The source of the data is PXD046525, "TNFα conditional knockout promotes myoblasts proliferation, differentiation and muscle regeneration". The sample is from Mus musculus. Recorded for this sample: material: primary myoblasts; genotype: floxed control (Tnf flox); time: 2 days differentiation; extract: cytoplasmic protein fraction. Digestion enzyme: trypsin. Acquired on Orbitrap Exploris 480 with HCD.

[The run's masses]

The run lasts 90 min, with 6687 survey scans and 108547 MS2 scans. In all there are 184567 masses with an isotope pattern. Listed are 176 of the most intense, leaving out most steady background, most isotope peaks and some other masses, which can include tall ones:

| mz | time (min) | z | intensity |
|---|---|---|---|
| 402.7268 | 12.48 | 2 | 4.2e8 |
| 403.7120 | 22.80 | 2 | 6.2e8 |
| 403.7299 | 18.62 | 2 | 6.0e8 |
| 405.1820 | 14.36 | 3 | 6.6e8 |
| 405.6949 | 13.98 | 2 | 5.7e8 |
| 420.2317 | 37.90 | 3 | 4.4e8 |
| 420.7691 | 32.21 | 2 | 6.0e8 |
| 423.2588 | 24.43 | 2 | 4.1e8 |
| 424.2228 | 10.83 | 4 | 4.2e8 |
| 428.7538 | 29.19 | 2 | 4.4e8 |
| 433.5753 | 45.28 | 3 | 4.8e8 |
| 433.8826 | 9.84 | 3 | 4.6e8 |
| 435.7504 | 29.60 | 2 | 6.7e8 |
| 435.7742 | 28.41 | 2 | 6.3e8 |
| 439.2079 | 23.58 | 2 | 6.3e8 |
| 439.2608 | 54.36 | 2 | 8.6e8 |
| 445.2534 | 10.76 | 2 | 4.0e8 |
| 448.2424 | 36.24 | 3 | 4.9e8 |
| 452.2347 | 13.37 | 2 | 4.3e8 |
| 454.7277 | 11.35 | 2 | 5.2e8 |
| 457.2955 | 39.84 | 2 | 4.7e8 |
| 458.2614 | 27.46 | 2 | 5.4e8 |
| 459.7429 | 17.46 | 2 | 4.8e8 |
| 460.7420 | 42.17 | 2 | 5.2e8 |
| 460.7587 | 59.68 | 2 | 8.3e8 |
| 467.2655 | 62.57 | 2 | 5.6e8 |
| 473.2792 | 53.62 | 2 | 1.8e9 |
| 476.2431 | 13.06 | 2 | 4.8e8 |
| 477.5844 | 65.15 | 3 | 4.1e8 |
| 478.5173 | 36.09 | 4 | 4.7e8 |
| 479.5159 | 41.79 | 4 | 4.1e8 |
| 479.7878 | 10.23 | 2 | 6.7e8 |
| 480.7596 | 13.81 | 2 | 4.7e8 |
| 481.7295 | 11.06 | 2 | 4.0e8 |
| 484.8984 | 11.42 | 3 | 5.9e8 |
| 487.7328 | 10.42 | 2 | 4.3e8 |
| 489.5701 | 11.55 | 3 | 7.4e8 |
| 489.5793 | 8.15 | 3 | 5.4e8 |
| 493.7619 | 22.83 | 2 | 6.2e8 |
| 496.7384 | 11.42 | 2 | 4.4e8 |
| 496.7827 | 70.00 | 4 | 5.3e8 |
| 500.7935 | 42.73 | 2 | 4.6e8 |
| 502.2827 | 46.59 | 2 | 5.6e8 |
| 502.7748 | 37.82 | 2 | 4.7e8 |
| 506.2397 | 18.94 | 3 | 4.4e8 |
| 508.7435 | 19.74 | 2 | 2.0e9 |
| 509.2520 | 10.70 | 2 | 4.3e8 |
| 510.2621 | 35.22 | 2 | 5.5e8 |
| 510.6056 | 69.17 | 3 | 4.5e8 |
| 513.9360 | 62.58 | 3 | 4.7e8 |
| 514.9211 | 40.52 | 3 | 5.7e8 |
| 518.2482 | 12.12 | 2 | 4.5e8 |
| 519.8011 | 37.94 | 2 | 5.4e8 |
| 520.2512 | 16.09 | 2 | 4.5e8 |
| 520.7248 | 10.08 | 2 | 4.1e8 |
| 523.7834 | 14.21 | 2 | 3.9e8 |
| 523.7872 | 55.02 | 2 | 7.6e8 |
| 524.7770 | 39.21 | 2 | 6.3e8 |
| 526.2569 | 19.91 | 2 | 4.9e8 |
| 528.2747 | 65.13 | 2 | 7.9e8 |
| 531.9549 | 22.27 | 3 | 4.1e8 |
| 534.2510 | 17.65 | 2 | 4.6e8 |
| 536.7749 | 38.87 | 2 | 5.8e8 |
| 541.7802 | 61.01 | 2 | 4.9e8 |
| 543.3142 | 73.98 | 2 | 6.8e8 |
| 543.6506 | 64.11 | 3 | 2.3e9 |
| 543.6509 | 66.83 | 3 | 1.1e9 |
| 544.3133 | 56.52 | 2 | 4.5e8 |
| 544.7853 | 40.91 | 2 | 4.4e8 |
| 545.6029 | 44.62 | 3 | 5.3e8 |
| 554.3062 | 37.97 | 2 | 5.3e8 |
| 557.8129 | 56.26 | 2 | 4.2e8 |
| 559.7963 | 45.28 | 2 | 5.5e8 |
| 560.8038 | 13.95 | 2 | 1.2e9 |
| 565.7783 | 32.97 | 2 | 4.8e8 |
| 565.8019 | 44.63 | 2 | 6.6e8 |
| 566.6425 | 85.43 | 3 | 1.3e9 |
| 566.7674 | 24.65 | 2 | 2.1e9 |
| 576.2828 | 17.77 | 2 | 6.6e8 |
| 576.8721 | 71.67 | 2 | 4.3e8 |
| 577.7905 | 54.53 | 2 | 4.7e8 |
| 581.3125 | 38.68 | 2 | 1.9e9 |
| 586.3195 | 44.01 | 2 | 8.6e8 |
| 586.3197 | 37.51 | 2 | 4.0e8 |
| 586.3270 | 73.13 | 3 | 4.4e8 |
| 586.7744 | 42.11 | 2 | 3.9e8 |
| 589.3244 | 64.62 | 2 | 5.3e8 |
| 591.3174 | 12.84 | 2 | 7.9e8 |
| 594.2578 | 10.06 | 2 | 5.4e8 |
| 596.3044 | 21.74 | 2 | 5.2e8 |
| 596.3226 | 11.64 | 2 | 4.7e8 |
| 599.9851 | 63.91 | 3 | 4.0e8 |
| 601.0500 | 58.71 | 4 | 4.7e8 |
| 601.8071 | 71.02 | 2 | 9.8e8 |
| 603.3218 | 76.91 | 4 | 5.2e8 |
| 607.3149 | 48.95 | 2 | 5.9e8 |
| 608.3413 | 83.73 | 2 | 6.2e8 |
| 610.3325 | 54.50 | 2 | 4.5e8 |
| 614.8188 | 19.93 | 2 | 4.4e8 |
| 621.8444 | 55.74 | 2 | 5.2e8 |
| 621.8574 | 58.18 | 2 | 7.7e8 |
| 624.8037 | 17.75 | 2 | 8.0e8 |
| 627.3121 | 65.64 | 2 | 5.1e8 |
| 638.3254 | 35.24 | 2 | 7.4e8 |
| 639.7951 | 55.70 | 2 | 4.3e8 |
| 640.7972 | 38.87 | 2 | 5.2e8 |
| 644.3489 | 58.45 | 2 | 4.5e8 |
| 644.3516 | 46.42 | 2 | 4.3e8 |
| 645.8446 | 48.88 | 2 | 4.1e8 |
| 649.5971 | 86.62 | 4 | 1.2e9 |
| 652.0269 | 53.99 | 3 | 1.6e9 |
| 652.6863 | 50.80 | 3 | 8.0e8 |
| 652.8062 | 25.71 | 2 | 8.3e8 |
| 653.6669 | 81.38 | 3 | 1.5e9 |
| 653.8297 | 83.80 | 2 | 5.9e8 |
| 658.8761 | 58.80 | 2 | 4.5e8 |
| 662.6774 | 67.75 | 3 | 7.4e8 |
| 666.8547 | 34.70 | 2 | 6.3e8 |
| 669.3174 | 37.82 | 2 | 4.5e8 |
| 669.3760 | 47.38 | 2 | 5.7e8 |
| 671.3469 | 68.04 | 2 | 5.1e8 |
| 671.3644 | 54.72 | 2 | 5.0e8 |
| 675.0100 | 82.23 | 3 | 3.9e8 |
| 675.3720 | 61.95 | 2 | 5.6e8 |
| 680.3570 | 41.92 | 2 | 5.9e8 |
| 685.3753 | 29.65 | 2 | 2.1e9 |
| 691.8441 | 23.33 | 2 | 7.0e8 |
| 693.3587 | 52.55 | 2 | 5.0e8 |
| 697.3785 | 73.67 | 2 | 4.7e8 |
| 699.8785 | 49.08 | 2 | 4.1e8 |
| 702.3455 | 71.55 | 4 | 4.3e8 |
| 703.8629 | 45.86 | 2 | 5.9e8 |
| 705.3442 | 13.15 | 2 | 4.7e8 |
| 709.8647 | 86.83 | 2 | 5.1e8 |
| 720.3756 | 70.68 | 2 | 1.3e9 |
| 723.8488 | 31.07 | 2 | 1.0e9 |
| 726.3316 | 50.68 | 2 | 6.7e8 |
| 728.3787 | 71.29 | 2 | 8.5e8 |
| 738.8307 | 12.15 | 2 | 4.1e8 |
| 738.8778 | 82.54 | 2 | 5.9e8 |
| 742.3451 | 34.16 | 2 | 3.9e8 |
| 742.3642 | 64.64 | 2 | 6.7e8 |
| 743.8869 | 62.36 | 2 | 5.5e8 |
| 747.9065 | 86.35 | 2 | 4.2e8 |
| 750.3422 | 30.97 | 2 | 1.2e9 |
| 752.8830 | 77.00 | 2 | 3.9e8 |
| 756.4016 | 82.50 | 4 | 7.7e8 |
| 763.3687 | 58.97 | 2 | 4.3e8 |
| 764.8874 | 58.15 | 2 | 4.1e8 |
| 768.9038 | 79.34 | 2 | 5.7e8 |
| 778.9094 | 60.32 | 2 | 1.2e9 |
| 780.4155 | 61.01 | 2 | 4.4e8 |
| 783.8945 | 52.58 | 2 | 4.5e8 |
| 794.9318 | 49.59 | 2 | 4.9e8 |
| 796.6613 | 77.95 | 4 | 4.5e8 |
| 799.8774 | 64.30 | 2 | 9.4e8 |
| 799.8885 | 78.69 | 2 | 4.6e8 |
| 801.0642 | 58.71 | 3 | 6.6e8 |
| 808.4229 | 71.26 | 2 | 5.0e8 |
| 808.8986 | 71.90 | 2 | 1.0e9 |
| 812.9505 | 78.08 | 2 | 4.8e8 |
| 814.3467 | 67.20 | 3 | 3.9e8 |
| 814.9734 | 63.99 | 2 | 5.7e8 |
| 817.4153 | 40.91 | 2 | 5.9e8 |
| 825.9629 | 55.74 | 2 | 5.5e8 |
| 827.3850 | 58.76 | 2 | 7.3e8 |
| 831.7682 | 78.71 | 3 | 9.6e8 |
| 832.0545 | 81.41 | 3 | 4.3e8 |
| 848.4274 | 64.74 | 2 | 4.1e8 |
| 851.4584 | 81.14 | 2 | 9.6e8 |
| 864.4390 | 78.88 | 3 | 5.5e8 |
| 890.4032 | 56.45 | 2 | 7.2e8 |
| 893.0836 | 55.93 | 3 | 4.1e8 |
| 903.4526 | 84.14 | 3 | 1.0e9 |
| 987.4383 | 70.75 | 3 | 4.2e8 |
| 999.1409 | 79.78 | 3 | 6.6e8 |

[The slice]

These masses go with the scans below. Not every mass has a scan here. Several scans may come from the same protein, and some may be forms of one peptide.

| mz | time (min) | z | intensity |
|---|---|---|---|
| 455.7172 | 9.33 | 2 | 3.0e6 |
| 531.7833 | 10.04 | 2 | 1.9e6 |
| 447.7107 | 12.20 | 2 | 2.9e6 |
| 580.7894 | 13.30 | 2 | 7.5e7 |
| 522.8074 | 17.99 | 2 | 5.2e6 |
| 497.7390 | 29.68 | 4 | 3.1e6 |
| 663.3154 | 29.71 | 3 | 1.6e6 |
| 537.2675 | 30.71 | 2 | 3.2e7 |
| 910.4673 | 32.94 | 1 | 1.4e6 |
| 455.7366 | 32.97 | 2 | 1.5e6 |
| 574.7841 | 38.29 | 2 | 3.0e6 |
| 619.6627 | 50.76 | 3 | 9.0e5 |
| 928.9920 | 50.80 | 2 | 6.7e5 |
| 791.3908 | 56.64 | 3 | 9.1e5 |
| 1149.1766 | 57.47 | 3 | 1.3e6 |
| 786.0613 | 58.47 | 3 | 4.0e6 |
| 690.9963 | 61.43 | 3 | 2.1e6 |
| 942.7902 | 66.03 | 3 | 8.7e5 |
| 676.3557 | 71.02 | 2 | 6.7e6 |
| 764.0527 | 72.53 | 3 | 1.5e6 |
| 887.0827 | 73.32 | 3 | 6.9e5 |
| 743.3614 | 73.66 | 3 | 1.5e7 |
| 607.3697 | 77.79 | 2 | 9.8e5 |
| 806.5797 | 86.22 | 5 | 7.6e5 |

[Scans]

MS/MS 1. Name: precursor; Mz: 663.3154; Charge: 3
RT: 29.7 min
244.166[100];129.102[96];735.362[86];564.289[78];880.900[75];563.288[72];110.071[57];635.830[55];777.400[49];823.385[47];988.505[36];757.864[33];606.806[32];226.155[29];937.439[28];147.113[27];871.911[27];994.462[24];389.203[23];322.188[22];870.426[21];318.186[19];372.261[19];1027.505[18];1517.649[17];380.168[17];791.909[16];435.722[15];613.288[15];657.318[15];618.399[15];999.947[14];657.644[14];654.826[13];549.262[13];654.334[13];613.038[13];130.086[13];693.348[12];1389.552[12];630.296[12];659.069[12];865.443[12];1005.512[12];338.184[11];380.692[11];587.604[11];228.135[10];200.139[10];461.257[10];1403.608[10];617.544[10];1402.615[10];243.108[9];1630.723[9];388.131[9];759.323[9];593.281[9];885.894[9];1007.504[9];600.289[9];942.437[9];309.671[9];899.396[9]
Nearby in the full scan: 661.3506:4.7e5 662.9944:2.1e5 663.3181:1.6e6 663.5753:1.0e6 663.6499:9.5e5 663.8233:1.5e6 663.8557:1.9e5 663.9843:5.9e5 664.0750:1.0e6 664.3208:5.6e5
Interpreted peaks: 110.071 [Imm-H], 129.102 [y(1)-H2O], 130.086 [y(1)-NH3], 147.113 [y(1)], 388.131 [b(4)-H2O], 435.722 [y(8)²⁺], 600.289 [int(PLHDH)], 630.296 [y(11)²⁺], 657.318 [precursor-H2O³⁺], 657.644 [precursor-NH3³⁺], 735.362 [y(13)²⁺], 791.909 [y(14)²⁺], 870.426 [y(8)], 871.911 [y(15)²⁺], 942.437 [y(17)-NH3²⁺], 1007.504 [y(9)], 1403.608 [b(13)]
Interpretation: SGTC(cam)IPLHDHPGMHGMLK (90%)
From: 2-aminoethanethiol dioxygenase (Ado, Q6PDY2)

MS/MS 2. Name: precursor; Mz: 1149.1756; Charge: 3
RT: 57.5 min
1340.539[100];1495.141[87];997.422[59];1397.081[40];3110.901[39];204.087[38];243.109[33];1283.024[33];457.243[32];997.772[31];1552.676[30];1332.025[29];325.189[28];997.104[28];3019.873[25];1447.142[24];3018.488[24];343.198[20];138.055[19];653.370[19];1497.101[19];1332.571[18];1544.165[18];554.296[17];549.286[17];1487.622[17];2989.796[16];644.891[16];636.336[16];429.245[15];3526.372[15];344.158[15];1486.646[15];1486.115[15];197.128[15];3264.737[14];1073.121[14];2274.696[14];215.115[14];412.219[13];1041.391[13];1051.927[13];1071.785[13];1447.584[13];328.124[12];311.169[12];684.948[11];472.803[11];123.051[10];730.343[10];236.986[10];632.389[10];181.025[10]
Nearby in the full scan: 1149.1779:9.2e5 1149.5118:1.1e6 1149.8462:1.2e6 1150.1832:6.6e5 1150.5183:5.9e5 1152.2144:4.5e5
Interpreted peaks: 197.128 [b(2)-H2O], 215.115 [int(QN-CO)], 243.109 [int(QN)], 325.189 [b(3)-H2O], 343.198 [b(3)], 344.158 [int(TQN)], 429.245 [a(4)], 457.243 [b(4)], 554.296 [b(5)], 636.336 [b(6)-NH3], 653.370 [b(6)], 1283.024 [y(23)²⁺], 1332.025 [y(24)-NH3²⁺], 1340.539 [y(24)²⁺], 1397.081 [y(25)²⁺], 1486.646 [y(27)-NH3²⁺], 1495.141 [y(27)²⁺]
Interpretation: ITQNPVIN(deam)GNVTLSDGHSNAEEDMEDDTSWR (45%); or ITQNPVINGNVTLSDGHSN(deam)AEEDMEDDTSWR (5%)
Localization is not certain.
From: Ubiquitin carboxyl-terminal hydrolase 7 (Usp7, Q6A4J8), if the peptide is right

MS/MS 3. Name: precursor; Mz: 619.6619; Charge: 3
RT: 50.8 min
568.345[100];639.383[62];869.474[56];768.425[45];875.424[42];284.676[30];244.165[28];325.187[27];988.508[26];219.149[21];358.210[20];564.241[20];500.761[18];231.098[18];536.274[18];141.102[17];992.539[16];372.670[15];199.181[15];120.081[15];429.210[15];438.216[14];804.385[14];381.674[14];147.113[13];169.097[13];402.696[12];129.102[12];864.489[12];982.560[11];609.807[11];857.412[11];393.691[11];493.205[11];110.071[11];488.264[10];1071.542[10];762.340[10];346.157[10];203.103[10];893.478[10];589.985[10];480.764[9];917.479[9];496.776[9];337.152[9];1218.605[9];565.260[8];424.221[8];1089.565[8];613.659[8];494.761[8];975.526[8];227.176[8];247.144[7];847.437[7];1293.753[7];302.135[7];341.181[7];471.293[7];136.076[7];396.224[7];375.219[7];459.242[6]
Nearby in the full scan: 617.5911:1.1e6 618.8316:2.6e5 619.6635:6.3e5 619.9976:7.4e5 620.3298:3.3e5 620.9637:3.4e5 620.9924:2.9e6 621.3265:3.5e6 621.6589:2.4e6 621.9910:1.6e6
Interpreted peaks: 110.071 [Imm-H], 129.102 [y(1)-H2O], 141.102 [a(2)], 147.113 [y(1)], 169.097 [b(2)], 199.181 [int(LL-CO)], 203.103 [int(TE-CO)], 227.176 [int(LL)], 231.098 [int(TE)], 244.165 [y(2)], 284.676 [y(5)²⁺], 302.135 [int(TEA)], 325.187 [int(PLN)], 341.181 [y(3)-NH3], 358.210 [y(3)], 372.670 [b(7)-H2O²⁺], 381.674 [b(7)²⁺], 396.224 [int(APLN)], 429.210 [b(8)-H2O²⁺], 438.216 [b(8)²⁺], 471.293 [y(4)], 493.205 [int(PEEH)], 494.761 [b(9)²⁺], 536.274 [b(10)-H2O²⁺], 564.241 [b(5)], 568.345 [y(5)], 609.807 [b(11)²⁺], 613.659 [precursor-H2O³⁺], 639.383 [y(6)], 762.340 [b(7)], 768.425 [y(7)], 847.437 [a(8)], 857.412 [b(8)-H2O], 869.474 [y(8)], 875.424 [b(8)], 893.478 [y(16)²⁺], 982.560 [y(9)], 988.508 [b(9)], 1071.542 [b(10)-H2O], 1089.565 [b(10)], 1218.605 [b(11)], 1293.753 [y(12)]
Interpretation: APEEHPTLLTEAPLNPK (99%)
From: Actin, alpha cardiac muscle 1 (Actc1, P68033) (or a close relative)

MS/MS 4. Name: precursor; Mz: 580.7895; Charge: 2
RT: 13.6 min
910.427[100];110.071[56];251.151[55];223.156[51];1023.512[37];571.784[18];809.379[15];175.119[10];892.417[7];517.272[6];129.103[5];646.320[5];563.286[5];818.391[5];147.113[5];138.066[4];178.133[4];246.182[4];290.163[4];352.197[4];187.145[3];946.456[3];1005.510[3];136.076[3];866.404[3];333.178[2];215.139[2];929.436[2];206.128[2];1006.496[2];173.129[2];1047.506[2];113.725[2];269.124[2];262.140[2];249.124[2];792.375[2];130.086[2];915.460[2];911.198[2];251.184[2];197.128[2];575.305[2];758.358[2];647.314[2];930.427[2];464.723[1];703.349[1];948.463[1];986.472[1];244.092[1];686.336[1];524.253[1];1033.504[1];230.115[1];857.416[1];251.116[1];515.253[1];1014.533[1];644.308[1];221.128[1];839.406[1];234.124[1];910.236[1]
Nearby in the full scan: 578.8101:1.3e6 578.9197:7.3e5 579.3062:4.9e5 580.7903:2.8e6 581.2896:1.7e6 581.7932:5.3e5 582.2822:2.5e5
Interpreted peaks: 110.071 [Imm-H], 136.076 [Imm-Y], 175.119 [y(1)], 187.145 [int(LT-CO)], 197.128 [int(LT-H2O)], 215.139 [int(LT)], 223.156 [a(2)], 244.092 [int(EN)], 249.124 [b(4)-H2O²⁺], 251.151 [b(2)], 352.197 [b(3)], 515.253 [b(4)], 517.272 [y(4)], 571.784 [precursor-H2O²⁺], 644.308 [b(5)], 646.320 [y(5)], 758.358 [b(6)], 809.379 [y(6)], 839.406 [b(7)-H2O], 857.416 [b(7)], 892.417 [y(7)-H2O], 910.427 [y(7)], 986.472 [b(8)], 1005.510 [y(8)-H2O], 1006.496 [y(8)-NH3], 1023.512 [y(8)]
Interpretation: HLTYENVER (99%)
From: Ras-related protein Rab-11B (Rab11b, P46638) (or a close relative)

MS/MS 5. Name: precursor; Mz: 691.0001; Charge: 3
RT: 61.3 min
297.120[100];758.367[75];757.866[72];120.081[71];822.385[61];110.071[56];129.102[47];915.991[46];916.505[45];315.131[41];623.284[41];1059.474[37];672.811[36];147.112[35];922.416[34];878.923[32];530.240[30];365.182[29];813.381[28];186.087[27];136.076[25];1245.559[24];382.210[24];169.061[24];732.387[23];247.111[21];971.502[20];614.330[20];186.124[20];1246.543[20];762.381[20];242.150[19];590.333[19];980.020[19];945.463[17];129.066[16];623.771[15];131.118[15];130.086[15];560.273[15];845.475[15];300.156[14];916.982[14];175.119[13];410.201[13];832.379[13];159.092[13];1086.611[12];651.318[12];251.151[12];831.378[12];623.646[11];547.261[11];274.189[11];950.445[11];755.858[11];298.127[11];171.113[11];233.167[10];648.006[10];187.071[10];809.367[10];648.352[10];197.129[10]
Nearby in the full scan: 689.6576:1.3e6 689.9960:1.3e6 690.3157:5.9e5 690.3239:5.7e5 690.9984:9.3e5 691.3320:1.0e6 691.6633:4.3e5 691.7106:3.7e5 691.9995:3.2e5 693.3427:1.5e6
Interpreted peaks: 110.071 [Imm-H], 129.102 [y(1)-H2O], 130.086 [y(1)-NH3], 147.112 [y(1)], 159.092 [Imm-W], 169.061 [b(2)-H2O], 171.113 [int(GI)], 186.087 [int(GQ)], 187.071 [b(2)], 297.120 [b(3)-H2O], 300.156 [int(IEG)], 315.131 [b(3)], 410.201 [b(4)-H2O], 530.240 [y(9)²⁺], 590.333 [y(5)], 623.284 [y(10)²⁺], 672.811 [y(11)²⁺], 757.866 [y(13)²⁺], 758.367 [y(13)²⁺ M+1], 762.381 [y(7)], 813.381 [y(14)-H2O²⁺], 822.385 [y(14)²⁺], 878.923 [y(15)²⁺], 922.416 [y(8)], 1059.474 [y(9)], 1245.559 [y(10)]
Interpretation: EGQIEGIVWHC(cam)GDGC(cam)LIK (99%)
From: RNA ligase 1 (Rlig1, Q8BHN7)
Likely interfering peptide: IQDLEHHLGLALSEVQAAK, 3+, precursor 691.38. Ions: 242.150 [b(2)], 732.387 [y(7)], 845.475 [y(8)], 916.505 [y(9)], 1086.611 [y(11)]

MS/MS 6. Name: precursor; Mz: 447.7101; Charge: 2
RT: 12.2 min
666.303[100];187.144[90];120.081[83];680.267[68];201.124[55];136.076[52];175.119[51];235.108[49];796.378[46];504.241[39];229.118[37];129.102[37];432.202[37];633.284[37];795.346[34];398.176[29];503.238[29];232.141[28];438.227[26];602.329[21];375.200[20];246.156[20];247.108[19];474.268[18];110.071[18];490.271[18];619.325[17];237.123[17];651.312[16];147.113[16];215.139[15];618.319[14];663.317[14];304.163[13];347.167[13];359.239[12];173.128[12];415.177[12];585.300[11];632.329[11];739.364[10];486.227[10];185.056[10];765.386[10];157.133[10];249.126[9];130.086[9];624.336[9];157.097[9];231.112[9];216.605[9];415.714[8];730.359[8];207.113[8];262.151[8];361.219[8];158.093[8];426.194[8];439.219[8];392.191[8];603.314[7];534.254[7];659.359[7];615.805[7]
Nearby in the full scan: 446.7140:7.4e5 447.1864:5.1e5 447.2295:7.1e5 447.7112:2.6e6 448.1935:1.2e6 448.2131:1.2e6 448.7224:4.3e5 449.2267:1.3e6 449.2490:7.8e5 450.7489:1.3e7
Interpreted peaks: -
Interpretation: no reliable match

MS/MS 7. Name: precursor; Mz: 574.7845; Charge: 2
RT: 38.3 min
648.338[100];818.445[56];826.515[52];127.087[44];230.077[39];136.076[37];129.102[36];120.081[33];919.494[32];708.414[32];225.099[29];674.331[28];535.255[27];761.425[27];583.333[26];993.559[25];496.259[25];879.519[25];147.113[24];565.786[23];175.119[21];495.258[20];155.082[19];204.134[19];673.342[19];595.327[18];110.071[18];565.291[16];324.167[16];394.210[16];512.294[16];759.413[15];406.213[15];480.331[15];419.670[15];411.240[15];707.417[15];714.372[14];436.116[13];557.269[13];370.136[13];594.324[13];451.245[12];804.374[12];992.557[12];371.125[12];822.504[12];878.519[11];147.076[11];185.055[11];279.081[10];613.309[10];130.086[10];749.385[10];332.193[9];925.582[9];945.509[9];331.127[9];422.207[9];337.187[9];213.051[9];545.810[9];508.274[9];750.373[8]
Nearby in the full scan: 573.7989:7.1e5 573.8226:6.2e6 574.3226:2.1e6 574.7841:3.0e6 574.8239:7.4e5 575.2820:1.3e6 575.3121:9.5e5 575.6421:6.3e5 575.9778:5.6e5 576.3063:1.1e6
Interpreted peaks: 129.102 [y(1)-H2O], 130.086 [y(1)-NH3], 147.113 [y(1)], 213.051 [b(2)-NH3], 230.077 [b(2)], 331.127 [b(3)], 370.136 [b(4)-H2O], 371.125 [b(4)-NH3], 406.213 [y(3)], 451.245 [y(8)-H2O²⁺], 535.255 [y(4)], 565.786 [precursor-H2O²⁺], 648.338 [y(5)], 761.425 [y(6)], 818.445 [y(7)], 919.494 [y(8)]
Interpretation: DNTGILEC(cam)VK (99%)
From: Mitochondrial outer membrane protein SLC25A46 (Slc25a46, Q9CQS4)

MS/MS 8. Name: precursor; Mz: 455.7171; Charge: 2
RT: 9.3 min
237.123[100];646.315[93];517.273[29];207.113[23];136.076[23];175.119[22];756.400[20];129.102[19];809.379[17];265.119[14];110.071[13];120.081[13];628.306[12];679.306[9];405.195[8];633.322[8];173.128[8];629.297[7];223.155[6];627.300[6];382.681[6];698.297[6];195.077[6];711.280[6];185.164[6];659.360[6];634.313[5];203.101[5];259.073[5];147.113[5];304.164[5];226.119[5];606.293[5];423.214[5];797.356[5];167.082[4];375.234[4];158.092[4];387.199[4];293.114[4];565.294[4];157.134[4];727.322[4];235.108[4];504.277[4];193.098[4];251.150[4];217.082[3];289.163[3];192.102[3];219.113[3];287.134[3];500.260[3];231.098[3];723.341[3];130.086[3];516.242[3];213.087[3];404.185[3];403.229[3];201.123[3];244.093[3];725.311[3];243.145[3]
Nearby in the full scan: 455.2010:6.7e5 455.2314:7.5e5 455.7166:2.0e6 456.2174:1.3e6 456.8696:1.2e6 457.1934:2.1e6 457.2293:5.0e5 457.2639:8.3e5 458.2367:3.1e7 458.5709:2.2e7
Relative to scan 4, the neutral mass is about 250.14 Da lighter. The peaks in common include that scan's y(1), y(4), y(5) and y(6).
Interpreted peaks: 136.076 [Imm-Y], 158.092 [y(1)-NH3], 175.119 [y(1)], 237.123 [a(2)], 244.093 [int(EN)], 265.119 [b(2)], 287.134 [y(2)-NH3], 293.114 [int(YE)], 304.164 [y(2)], 403.229 [y(3)], 405.195 [y(6)²⁺], 517.273 [y(4)], 628.306 [y(5)-H2O], 646.315 [y(5)], 809.379 [y(6)]
Interpretation: TYENVER (99%)
From: Ras-related protein Rab-11B (Rab11b, P46638) (or a close relative)

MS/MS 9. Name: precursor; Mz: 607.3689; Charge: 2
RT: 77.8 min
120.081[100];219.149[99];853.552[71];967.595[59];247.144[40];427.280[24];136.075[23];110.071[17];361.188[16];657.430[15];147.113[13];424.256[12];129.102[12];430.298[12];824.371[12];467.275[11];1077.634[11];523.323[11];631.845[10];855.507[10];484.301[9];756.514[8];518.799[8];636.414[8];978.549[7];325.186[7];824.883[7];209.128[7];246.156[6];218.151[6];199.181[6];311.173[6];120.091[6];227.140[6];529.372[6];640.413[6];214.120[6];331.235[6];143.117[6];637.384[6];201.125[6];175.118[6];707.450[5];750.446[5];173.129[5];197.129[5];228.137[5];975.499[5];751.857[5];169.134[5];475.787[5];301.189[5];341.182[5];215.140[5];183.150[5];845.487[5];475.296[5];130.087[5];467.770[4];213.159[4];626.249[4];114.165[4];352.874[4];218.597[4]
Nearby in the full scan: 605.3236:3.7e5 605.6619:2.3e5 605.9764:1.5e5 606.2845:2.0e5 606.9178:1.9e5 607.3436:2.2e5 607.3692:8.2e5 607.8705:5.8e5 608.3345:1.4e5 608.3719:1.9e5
Interpreted peaks: 120.081 [Imm-F], 129.102 [y(1)-H2O], 130.087 [y(1)-NH3], 147.113 [y(1)], 169.134 [int(PV-CO)], 197.129 [int(PV)], 201.125 [y(2)-NH3], 213.159 [int(VL)], 214.120 [int(VN)], 218.151 [y(2)], 219.149 [a(2)], 228.137 [int(VQ)], 247.144 [b(2)], 311.173 [int(VNP)], 325.186 [int(PVQ)], 331.235 [y(3)], 361.188 [b(3)], 424.256 [int(PVQV)], 427.280 [y(8)²⁺], 430.298 [y(4)], 475.787 [y(9)-NH3²⁺], 484.301 [y(9)²⁺], 523.323 [int(PVQVV)], 529.372 [y(5)], 657.430 [y(6)], 853.552 [y(8)], 967.595 [y(9)]
Interpretation: FVNPVQVVLAK (99%)
From: Vacuolar protein sorting 13D (Vps13d, B1ART2)

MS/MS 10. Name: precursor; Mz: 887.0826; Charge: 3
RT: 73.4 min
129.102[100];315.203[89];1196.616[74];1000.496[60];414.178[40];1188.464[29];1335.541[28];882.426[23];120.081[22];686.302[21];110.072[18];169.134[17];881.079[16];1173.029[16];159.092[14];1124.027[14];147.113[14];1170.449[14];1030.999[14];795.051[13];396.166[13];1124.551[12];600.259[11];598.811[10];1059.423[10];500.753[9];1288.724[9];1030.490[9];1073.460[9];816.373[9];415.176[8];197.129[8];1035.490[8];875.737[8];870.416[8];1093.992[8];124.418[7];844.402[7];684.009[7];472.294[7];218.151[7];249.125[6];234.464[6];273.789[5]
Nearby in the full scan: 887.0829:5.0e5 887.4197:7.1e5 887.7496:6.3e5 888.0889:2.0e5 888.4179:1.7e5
Interpreted peaks: 110.072 [Imm-H], 120.081 [Imm-F], 129.102 [y(1)-H2O], 147.113 [y(1)], 159.092 [Imm-W], 169.134 [int(PV-CO)], 197.129 [int(PV)], 218.151 [y(2)], 249.125 [a(2)], 315.203 [y(3)], 396.166 [b(3)-H2O], 414.178 [b(3)], 472.294 [int(FKPV)], 500.753 [y(8)²⁺], 598.811 [y(10)²⁺], 600.259 [b(4)], 686.302 [int(PEC(cam)WI)], 795.051 [y(19)³⁺], 881.079 [precursor-H2O³⁺], 1000.496 [y(8)], 1030.490 [y(17)²⁺], 1030.999 [y(17)²⁺ M+1], 1170.449 [b(9)-H2O], 1173.029 [b(18)²⁺], 1188.464 [b(9)], 1196.616 [y(10)], 1335.541 [b(10)]
Interpretation: EFHWNTEEDFKPVPEC(cam)WIPAK (90%)
From: RNA ligase 1 (Rlig1, Q8BHN7)

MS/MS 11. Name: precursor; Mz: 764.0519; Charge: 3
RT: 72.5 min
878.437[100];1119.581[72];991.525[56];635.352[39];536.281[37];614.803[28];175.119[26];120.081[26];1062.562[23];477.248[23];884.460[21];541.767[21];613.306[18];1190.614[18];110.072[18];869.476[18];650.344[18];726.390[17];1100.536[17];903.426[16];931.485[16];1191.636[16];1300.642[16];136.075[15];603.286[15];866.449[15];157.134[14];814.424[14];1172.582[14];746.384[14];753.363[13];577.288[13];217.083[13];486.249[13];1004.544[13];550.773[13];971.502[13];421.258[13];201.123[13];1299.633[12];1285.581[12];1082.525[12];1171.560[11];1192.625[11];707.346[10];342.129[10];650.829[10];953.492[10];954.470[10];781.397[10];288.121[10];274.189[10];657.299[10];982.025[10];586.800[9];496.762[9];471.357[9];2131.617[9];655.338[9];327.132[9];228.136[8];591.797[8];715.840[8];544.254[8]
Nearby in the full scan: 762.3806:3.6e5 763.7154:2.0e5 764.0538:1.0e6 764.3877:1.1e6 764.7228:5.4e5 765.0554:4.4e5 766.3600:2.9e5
Interpreted peaks: 110.072 [Imm-H], 120.081 [Imm-F], 175.119 [y(1)], 201.123 [int(LS)], 217.083 [int(SE)], 228.136 [int(QV)], 274.189 [y(2)], 288.121 [int(ASE)], 421.258 [y(3)], 477.248 [b(10)-H2O²⁺], 486.249 [b(10)²⁺], 536.281 [y(4)], 541.767 [b(11)-H2O²⁺], 550.773 [b(11)²⁺], 577.288 [b(12)-H2O²⁺], 586.800 [y(11)-H2O²⁺], 613.306 [b(6)], 614.803 [b(13)²⁺], 635.352 [y(5)], 726.390 [b(7)], 746.384 [y(6)-NH3], 866.449 [b(9)-H2O], 878.437 [y(7)], 884.460 [b(9)], 953.492 [b(10)-H2O], 954.470 [y(18)-H2O²⁺], 971.502 [b(10)], 991.525 [y(8)], 1062.562 [y(9)], 1082.525 [b(11)-H2O], 1100.536 [b(11)], 1119.581 [y(10)], 1171.560 [b(12)], 1190.614 [y(11)], 1299.633 [b(14)], 1300.642 [b(14) M+1]
Interpretation: IGHGTFLSASEAGALDQVDFVR (99%)
From: N6-Methyl-AMP deaminase (Mapda, Q80SY6)

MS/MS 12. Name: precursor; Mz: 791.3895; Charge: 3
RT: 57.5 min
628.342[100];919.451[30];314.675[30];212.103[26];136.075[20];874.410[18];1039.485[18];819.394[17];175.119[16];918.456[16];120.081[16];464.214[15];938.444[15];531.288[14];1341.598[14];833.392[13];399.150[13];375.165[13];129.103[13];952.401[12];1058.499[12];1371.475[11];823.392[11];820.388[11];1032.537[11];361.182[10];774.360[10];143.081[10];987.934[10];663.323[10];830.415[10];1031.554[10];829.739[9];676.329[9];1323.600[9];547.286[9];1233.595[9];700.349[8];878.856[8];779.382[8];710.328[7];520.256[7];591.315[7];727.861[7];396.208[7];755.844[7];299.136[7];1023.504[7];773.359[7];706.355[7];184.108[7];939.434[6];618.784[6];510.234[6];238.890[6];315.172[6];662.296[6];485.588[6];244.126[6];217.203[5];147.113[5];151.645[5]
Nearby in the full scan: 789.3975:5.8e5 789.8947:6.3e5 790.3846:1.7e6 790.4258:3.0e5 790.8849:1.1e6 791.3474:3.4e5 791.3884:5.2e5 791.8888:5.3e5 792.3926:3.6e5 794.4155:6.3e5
Interpreted peaks: 136.075 [Imm-Y], 175.119 [y(1)], 244.126 [b(2)], 314.675 [y(6)²⁺], 361.182 [y(3)], 396.208 [y(7)²⁺], 520.256 [y(9)²⁺], 531.288 [y(5)], 591.315 [b(5)], 618.784 [y(12)-H2O²⁺], 628.342 [y(6)], 662.296 [y(13)-H2O²⁺], 727.861 [y(14)²⁺], 819.394 [b(7)], 918.456 [b(8)], 938.444 [y(8)], 1031.554 [b(9)], 1039.485 [y(9)], 1323.600 [y(13)-H2O], 1341.598 [y(13)]
Interpretation: KDLYANNVLSGGTTM(ox)YPGIADR (99%)
From: Actin, alpha cardiac muscle 1 (Actc1, P68033) (or a close relative)

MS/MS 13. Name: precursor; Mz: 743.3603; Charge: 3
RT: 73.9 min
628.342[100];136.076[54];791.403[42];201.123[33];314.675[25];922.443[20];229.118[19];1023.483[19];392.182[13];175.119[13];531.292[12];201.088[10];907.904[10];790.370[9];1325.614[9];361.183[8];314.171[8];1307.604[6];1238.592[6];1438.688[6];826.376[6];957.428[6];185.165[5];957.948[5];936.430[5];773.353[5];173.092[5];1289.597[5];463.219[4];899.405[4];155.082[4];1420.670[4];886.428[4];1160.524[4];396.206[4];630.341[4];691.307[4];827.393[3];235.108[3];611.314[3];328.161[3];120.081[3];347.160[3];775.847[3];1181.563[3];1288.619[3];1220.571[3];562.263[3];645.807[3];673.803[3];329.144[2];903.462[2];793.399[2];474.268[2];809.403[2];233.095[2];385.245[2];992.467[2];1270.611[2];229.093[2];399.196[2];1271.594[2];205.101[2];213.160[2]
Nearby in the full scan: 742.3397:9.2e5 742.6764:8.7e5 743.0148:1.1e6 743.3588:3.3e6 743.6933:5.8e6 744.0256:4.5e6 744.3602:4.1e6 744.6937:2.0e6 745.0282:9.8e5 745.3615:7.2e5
Compared with scan 12, this peptide measures about 144.09 Da lighter. Shared peaks include that scan's y(1), y(3), y(5), y(6), y(6)²⁺ and y(7)²⁺.
Interpreted peaks: 136.076 [Imm-Y], 155.082 [int(PG)], 175.119 [y(1)], 185.165 [int(VL-CO)], 201.123 [a(2)], 205.101 [int(TM-CO)], 213.160 [int(VL)], 229.093 [int(NN)], 229.118 [b(2)], 233.095 [int(TM)], 235.108 [int(YA)], 314.675 [y(6)²⁺], 328.161 [int(NNV)], 361.183 [y(3)], 392.182 [b(3)], 396.206 [y(7)²⁺], 399.196 [int(ANNV)], 463.219 [b(4)], 474.268 [y(4)], 531.292 [y(5)], 611.314 [y(6)-NH3], 628.342 [y(6)], 691.307 [b(6)], 773.353 [b(7)-NH3], 790.370 [b(7)], 791.403 [y(7)], 886.428 [b(8)-NH3], 903.462 [b(8)], 922.443 [y(8)], 1023.483 [y(9)], 1181.563 [y(11)], 1220.571 [y(12)-H2O], 1238.592 [y(12)], 1288.619 [b(13)-H2O], 1289.597 [b(13)-NH3], 1307.604 [y(13)-H2O], 1325.614 [y(13)], 1438.688 [y(14)]
Interpretation: DLYANNVLSGGTTMYPGIADR (99%)
From: Actin, alpha cardiac muscle 1 (Actc1, P68033) (or a close relative)

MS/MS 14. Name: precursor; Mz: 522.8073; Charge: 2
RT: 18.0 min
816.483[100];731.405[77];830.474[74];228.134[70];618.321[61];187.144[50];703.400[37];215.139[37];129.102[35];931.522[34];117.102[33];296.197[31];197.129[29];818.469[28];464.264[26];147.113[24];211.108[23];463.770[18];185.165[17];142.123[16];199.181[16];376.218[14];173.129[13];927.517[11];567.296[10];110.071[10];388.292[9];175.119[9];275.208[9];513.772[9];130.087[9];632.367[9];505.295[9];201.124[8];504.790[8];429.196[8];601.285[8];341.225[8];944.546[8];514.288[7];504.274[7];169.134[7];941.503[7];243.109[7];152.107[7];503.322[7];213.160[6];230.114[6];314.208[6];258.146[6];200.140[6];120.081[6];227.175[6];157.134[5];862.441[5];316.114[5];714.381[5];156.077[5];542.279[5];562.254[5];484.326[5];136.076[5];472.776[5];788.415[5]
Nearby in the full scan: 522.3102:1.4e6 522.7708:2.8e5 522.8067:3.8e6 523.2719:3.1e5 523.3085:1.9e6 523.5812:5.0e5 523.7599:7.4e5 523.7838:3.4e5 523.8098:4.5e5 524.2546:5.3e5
Interpreted peaks: 129.102 [y(1)-H2O], 130.087 [y(1)-NH3], 147.113 [y(1)], 173.129 [int(TV-CO)], 185.165 [int(VI-CO)], 187.144 [a(2)], 197.129 [b(2)-H2O], 200.140 [int(IN-CO)], 201.124 [int(TV)], 213.160 [int(VI)], 215.139 [b(2)], 228.134 [int(IN)], 230.114 [int(QT)], 243.109 [int(NQ)], 258.146 [y(2)-NH3], 296.197 [b(3)-H2O], 314.208 [b(3)], 376.218 [y(3)], 504.274 [y(4)], 514.288 [precursor-NH3²⁺], 618.321 [y(5)], 714.381 [y(6)-NH3], 731.405 [y(6)], 830.474 [y(7)], 931.522 [y(8)]
Interpretation: LTVINQTQK (99%)
From: Large ribosomal subunit protein uL29 (Rpl35, Q6ZWV7)

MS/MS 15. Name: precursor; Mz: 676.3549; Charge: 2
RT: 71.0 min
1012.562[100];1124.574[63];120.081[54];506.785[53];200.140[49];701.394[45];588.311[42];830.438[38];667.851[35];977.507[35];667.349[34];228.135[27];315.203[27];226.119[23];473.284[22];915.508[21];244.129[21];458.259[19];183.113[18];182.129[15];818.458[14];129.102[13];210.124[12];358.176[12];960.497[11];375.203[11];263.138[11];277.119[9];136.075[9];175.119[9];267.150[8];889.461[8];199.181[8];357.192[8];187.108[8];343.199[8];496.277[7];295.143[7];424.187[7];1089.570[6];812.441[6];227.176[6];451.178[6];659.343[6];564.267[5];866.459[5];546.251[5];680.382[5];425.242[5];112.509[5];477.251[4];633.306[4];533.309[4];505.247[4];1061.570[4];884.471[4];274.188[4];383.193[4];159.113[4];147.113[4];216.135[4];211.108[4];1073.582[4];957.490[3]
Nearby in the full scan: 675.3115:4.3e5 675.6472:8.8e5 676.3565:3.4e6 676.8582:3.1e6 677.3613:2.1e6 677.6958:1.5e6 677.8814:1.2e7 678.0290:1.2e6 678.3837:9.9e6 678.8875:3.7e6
Interpreted peaks: -
Interpretation: unknown

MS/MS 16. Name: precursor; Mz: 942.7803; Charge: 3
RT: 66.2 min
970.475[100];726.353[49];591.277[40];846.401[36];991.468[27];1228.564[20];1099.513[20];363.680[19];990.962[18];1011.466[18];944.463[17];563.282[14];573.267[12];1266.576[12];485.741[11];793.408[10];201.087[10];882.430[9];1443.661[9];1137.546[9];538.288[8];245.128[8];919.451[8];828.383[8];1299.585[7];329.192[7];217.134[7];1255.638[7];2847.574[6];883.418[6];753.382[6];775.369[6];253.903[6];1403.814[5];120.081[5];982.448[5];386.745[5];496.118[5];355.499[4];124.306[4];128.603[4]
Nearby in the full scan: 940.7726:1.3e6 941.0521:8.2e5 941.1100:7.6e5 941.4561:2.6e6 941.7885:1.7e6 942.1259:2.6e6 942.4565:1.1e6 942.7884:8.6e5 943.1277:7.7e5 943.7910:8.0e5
Interpreted peaks: 120.081 [Imm-F], 201.087 [int(AE)], 217.134 [int(PF-CO)], 245.128 [int(PF)], 329.192 [y(3)], 363.680 [y(8)²⁺], 485.741 [y(10)²⁺], 538.288 [int(PPTLE)], 563.282 [a(6)], 573.267 [b(6)-H2O], 591.277 [b(6)], 726.353 [y(8)], 775.369 [b(8)], 828.383 [b(9)-H2O], 846.401 [b(9)], 970.475 [y(10)], 982.448 [y(20)-NH3²⁺], 990.962 [y(20)²⁺], 991.468 [y(20)²⁺ M+1], 1099.513 [y(11)], 1228.564 [y(12)], 1299.585 [y(13)], 1443.661 [y(15)]
Interpretation: SPSYGVPSAPPTLEGSAEEPFPGGGEGPR (90%)
From: Mitochondrial outer membrane protein SLC25A46 (Slc25a46, Q9CQS4)

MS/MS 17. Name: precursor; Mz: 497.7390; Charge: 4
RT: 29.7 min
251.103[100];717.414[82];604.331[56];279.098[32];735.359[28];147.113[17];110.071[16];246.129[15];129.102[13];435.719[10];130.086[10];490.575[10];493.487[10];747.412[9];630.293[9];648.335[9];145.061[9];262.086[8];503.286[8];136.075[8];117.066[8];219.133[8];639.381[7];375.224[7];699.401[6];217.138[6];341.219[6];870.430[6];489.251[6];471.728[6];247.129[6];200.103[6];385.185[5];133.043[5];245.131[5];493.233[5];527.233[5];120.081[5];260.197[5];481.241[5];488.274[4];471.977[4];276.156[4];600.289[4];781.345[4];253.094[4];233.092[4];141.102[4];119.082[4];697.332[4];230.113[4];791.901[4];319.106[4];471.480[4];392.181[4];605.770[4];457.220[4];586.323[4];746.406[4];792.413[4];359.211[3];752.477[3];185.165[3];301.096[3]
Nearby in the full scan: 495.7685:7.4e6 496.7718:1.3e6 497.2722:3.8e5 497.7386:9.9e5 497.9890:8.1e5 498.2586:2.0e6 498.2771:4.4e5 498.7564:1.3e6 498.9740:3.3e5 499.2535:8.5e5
The same neutral mass as scan 1, in a different charge state and at about the same time. The peaks in common include that scan's y(1), y(8), y(8)²⁺, y(11)²⁺, y(13)²⁺ and y(14)²⁺.
Interpreted peaks: 110.071 [Imm-H], 117.066 [a(2)], 129.102 [y(1)-H2O], 130.086 [y(1)-NH3], 133.043 [Imm-C(cam)], 145.061 [b(2)], 147.113 [y(1)], 260.197 [y(2)], 301.096 [int(GTC(cam)-H2O)], 319.106 [int(GTC(cam))], 435.719 [y(8)²⁺], 490.575 [y(13)³⁺], 493.233 [precursor-H2O⁴⁺], 493.487 [precursor-H2O⁴⁺ M+1], 600.289 [int(PLHDH)], 630.293 [y(11)²⁺], 735.359 [y(13)²⁺], 791.901 [y(14)²⁺], 870.430 [y(8)]
Interpretation: SGTC(cam)IPLHDHPGMHGMLK (90%)
From: 2-aminoethanethiol dioxygenase (Ado, Q6PDY2)

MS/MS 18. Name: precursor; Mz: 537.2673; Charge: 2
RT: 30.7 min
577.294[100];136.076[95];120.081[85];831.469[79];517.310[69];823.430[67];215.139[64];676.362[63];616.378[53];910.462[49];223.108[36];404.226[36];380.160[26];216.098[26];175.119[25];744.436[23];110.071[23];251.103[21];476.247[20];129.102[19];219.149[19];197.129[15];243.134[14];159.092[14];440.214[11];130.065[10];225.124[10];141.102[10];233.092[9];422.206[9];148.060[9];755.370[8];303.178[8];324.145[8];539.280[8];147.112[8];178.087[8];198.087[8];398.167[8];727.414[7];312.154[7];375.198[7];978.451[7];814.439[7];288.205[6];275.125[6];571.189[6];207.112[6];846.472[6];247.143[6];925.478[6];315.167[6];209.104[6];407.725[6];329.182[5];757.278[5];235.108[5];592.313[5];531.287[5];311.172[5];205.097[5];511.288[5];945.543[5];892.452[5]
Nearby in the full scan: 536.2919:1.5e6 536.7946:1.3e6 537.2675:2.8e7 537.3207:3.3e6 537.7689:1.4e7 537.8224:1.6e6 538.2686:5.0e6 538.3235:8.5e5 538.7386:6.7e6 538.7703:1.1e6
Interpreted peaks: 120.081 [Imm-F], 136.076 [Imm-Y], 175.119 [y(1)], 207.112 [int(SF-CO)], 219.149 [int(FV-CO)], 223.108 [a(2)], 233.092 [b(2)-H2O], 235.108 [int(SF)], 247.143 [int(FV)], 251.103 [b(2)], 375.198 [y(3)], 380.160 [b(3)-H2O], 398.167 [b(3)], 476.247 [y(4)], 577.294 [y(5)], 676.362 [y(6)], 823.430 [y(7)], 892.452 [y(8)-H2O], 910.462 [y(8)]
Interpretation: YSFVTTAER (99%)
From: Actin, alpha cardiac muscle 1 (Actc1, P68033) (or a close relative)
Likely interfering peptide: ELSQVLTQR, 2+, precursor 537.30. Ions: 243.134 [b(2)], 303.178 [y(2)], 404.226 [y(3)], 517.310 [y(4)], 616.378 [y(5)], 744.436 [y(6)], 831.469 [y(7)]

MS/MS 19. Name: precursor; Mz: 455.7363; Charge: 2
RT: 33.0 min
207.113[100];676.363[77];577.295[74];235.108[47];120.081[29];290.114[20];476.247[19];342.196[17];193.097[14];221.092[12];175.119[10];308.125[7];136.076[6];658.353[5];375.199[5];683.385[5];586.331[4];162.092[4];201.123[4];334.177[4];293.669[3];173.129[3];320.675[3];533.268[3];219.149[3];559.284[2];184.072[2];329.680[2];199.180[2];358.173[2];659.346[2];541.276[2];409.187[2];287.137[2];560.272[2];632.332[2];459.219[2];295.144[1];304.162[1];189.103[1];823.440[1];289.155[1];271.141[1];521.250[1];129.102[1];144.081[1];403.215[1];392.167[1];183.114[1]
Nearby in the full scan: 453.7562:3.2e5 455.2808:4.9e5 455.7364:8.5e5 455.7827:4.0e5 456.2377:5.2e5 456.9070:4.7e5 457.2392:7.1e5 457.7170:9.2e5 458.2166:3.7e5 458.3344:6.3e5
Relative to scan 18, the neutral mass is about 163.06 Da lighter. Recurring here: scan 18's y(1), y(3), y(4), y(5), y(6) and y(7). Moved by the same mass: scan 18's b(3) to 235.108 (b(2) here).
Interpreted peaks: 120.081 [Imm-F], 173.129 [int(VT-CO)], 175.119 [y(1)], 183.114 [int(VT-H2O)], 201.123 [int(VT)], 207.113 [a(2)], 235.108 [b(2)], 287.137 [y(2)-NH3], 289.155 [y(5)²⁺], 304.162 [y(2)], 329.680 [y(6)-H2O²⁺], 334.177 [b(3)], 358.173 [y(3)-NH3], 375.199 [y(3)], 403.215 [y(7)-H2O²⁺], 459.219 [y(4)-NH3], 476.247 [y(4)], 559.284 [y(5)-H2O], 560.272 [y(5)-NH3], 577.295 [y(5)], 658.353 [y(6)-H2O], 676.363 [y(6)], 823.440 [y(7)]
Interpretation: SFVTTAER (99%)
From: Actin, alpha cardiac muscle 1 (Actc1, P68033) (or a close relative)

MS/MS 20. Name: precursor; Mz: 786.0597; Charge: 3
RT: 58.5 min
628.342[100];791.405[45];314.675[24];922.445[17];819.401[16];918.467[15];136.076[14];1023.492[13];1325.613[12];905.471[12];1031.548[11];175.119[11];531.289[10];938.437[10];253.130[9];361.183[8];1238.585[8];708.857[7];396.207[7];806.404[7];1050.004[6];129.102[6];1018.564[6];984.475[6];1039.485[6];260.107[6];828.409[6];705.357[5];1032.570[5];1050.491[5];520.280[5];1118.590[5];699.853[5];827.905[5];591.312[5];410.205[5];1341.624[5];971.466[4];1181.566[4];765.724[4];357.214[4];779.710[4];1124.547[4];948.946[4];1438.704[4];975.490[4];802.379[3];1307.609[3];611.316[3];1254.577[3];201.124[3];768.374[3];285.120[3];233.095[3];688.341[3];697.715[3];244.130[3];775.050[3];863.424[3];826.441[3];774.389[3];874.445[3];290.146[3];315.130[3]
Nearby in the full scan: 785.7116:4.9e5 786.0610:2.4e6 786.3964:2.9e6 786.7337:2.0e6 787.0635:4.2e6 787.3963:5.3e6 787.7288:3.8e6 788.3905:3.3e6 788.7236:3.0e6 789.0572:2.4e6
Compared with scan 12, this peptide measures about 15.99 Da lighter. The peaks in common include scan 12's b(8), b(9), y(1), y(3), y(5), y(6), y(6)²⁺ and y(7)²⁺. Shifted by that mass: scan 12's y(8) to 922.445, y(9) to 1023.492, y(13) to 1325.613.
Interpreted peaks: 136.076 [Imm-Y], 175.119 [y(1)], 201.124 [int(LS)], 233.095 [int(TM)], 244.130 [b(2)], 290.146 [y(2)], 314.675 [y(6)²⁺], 357.214 [b(3)], 361.183 [y(3)], 396.207 [y(7)²⁺], 410.205 [b(7)²⁺], 520.280 [b(4)], 531.289 [y(5)], 591.312 [b(5)], 611.316 [y(6)-NH3], 628.342 [y(6)], 688.341 [b(6)-NH3], 705.357 [b(6)], 708.857 [b(14)-H2O²⁺], 774.389 [y(7)-NH3], 791.405 [y(7)], 802.379 [b(7)-NH3], 819.401 [b(7)], 918.467 [b(8)], 922.445 [y(8)], 1023.492 [y(9)], 1031.548 [b(9)], 1118.590 [b(10)], 1124.547 [y(10)], 1181.566 [y(11)], 1238.585 [y(12)], 1307.609 [y(13)-H2O], 1325.613 [y(13)], 1438.704 [y(14)]
Interpretation: KDLYANNVLSGGTTMYPGIADR (99%)
From: Actin, alpha cardiac muscle 1 (Actc1, P68033) (or a close relative)

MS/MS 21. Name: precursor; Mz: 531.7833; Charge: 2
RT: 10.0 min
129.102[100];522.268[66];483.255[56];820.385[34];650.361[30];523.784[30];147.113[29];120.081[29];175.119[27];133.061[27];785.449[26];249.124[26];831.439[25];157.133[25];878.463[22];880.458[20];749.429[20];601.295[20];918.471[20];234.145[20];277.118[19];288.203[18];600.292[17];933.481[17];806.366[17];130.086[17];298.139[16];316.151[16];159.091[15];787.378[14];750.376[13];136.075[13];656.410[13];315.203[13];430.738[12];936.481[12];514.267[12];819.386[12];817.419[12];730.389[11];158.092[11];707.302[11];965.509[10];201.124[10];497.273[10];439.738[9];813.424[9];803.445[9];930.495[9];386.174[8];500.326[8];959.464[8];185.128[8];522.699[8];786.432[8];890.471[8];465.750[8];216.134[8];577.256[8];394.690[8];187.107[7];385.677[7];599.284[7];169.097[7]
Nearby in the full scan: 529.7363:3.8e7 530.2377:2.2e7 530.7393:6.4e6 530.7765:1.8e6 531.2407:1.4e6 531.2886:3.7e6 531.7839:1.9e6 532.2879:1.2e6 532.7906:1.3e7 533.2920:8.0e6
Interpreted peaks: 133.061 [y(1)], 136.075 [Imm-Y], 465.750 [b(8)²⁺], 806.366 [y(7)], 817.419 [b(7)], 930.495 [b(8)]
Interpretation: KKPGYDQLN (65%); or FEEGVGKPAK isolated at M+1 (20%)
Another sequence also explains some of the peaks.
From: Cystinosin (Ctns, P57757), if the peptide is right

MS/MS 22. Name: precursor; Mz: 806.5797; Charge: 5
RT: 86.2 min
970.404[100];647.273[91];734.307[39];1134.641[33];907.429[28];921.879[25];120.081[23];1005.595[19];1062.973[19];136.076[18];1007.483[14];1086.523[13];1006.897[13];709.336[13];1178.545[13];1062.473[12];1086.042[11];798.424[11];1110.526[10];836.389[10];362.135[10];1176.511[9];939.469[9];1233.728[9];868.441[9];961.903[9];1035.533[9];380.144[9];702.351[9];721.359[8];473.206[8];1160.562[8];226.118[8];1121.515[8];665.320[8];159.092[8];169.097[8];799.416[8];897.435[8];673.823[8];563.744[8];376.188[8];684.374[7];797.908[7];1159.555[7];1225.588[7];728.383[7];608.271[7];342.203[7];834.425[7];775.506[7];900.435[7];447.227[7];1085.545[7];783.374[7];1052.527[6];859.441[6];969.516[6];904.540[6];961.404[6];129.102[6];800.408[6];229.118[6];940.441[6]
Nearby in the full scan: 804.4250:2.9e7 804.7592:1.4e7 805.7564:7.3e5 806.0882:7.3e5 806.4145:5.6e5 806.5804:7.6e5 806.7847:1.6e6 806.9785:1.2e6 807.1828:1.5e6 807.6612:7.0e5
Interpreted peaks: 120.081 [Imm-F], 136.076 [Imm-Y], 169.097 [int(PA)], 226.118 [int(GPA)], 229.118 [int(ID)], 342.203 [int(LDI)], 376.188 [int(FLD)], 447.227 [int(AFLD)], 473.206 [int(PPYD)], 563.744 [y(8)²⁺], 608.271 [b(5)], 647.273 [y(15)³⁺], 665.320 [b(13)-NH3²⁺], 673.823 [b(13)²⁺], 709.336 [b(14)²⁺], 721.359 [b(6)], 734.307 [y(11)²⁺], 836.389 [b(7)], 907.429 [b(8)], 921.879 [y(14)²⁺], 961.404 [y(15)-H2O²⁺], 961.903 [y(15)-NH3²⁺], 970.404 [y(15)²⁺], 1062.473 [y(17)²⁺], 1062.973 [y(17)²⁺ M+1], 1085.545 [b(21)-NH3²⁺], 1086.042 [b(21)-NH3²⁺ M+1], 1121.515 [b(10)], 1176.511 [y(19)²⁺], 1178.545 [b(11)]
Interpretation: DNLHQIDAVDGPAAFLDILAPPYDPEDGRDC(cam)HYYR (90%)
From: 2-aminoethanethiol dioxygenase (Ado, Q6PDY2)

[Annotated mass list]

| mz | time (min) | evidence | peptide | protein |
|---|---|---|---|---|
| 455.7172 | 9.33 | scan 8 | TYENVER | Rab11b (or a close relative) |
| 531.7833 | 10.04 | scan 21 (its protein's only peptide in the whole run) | KKPGYDQLN (uncertain) | Ctns, if the peptide is right (rests on one peptide) |
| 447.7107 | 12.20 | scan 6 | unknown | - |
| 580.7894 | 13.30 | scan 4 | HLTYENVER | Rab11b (or a close relative) |
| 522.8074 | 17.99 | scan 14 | LTVINQTQK | Rpl35 |
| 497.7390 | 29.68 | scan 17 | SGTC(cam)IPLHDHPGMHGMLK | Ado |
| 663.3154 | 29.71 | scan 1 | SGTC(cam)IPLHDHPGMHGMLK | Ado |
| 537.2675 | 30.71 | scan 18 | YSFVTTAER | Actc1 (or a close relative) |
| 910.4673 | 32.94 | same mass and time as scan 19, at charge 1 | SFVTTAER | Actc1 (or a close relative) |
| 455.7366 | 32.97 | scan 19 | SFVTTAER | Actc1 (or a close relative) |
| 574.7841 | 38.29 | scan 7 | DNTGILEC(cam)VK | Slc25a46 |
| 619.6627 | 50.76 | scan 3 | APEEHPTLLTEAPLNPK | Actc1 (or a close relative) |
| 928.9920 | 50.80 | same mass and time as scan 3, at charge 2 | APEEHPTLLTEAPLNPK | Actc1 (or a close relative) |
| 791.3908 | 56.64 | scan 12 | KDLYANNVLSGGTTM(ox)YPGIADR | Actc1 (or a close relative) |
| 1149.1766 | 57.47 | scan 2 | ITQNPVIN(deam)GNVTLSDGHSNAEEDMEDDTSWR (only a guess) | Usp7, if the peptide is right |
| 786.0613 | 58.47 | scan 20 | KDLYANNVLSGGTTMYPGIADR | Actc1 (or a close relative) |
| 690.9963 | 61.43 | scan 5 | EGQIEGIVWHC(cam)GDGC(cam)LIK | Rlig1 |
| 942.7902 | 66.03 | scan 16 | SPSYGVPSAPPTLEGSAEEPFPGGGEGPR | Slc25a46 |
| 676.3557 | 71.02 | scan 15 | unknown | - |
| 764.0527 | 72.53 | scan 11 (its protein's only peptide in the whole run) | IGHGTFLSASEAGALDQVDFVR | Mapda (rests on one peptide) |
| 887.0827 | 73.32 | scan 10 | EFHWNTEEDFKPVPEC(cam)WIPAK | Rlig1 |
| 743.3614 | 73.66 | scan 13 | DLYANNVLSGGTTMYPGIADR | Actc1 (or a close relative) |
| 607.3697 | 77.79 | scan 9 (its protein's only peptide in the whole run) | FVNPVQVVLAK | Vps13d (rests on one peptide) |
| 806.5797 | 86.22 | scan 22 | DNLHQIDAVDGPAAFLDILAPPYDPEDGRDC(cam)HYYR | Ado |

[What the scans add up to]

- Scans 1, 17 and 22: 2 peptides of 2-aminoethanethiol dioxygenase (Ado, Q6PDY2). These scans cover residues 93-110 and 176-210 of its 256 residues.
- Scans 3, 12, 13, 18, 19 and 20: 5 peptides of Actin, alpha cardiac muscle 1 (Actc1, P68033). These scans cover residues 99-115, 200-208 and 293-314 of its 377 residues. Each could also come from a close relative.
- Scans 4 and 8: 2 peptides of Ras-related protein Rab-11B (Rab11b, P46638). These scans cover residues 96-104 of its 218 residues. Each could also come from a close relative.
- Scans 5 and 10: 2 peptides of RNA ligase 1 (Rlig1, Q8BHN7). These scans cover residues 102-122 and 246-263 of its 327 residues.
- Scans 7 and 16: 2 peptides of Mitochondrial outer membrane protein SLC25A46 (Slc25a46, Q9CQS4). These scans cover residues 61-89 and 232-241 of its 418 residues.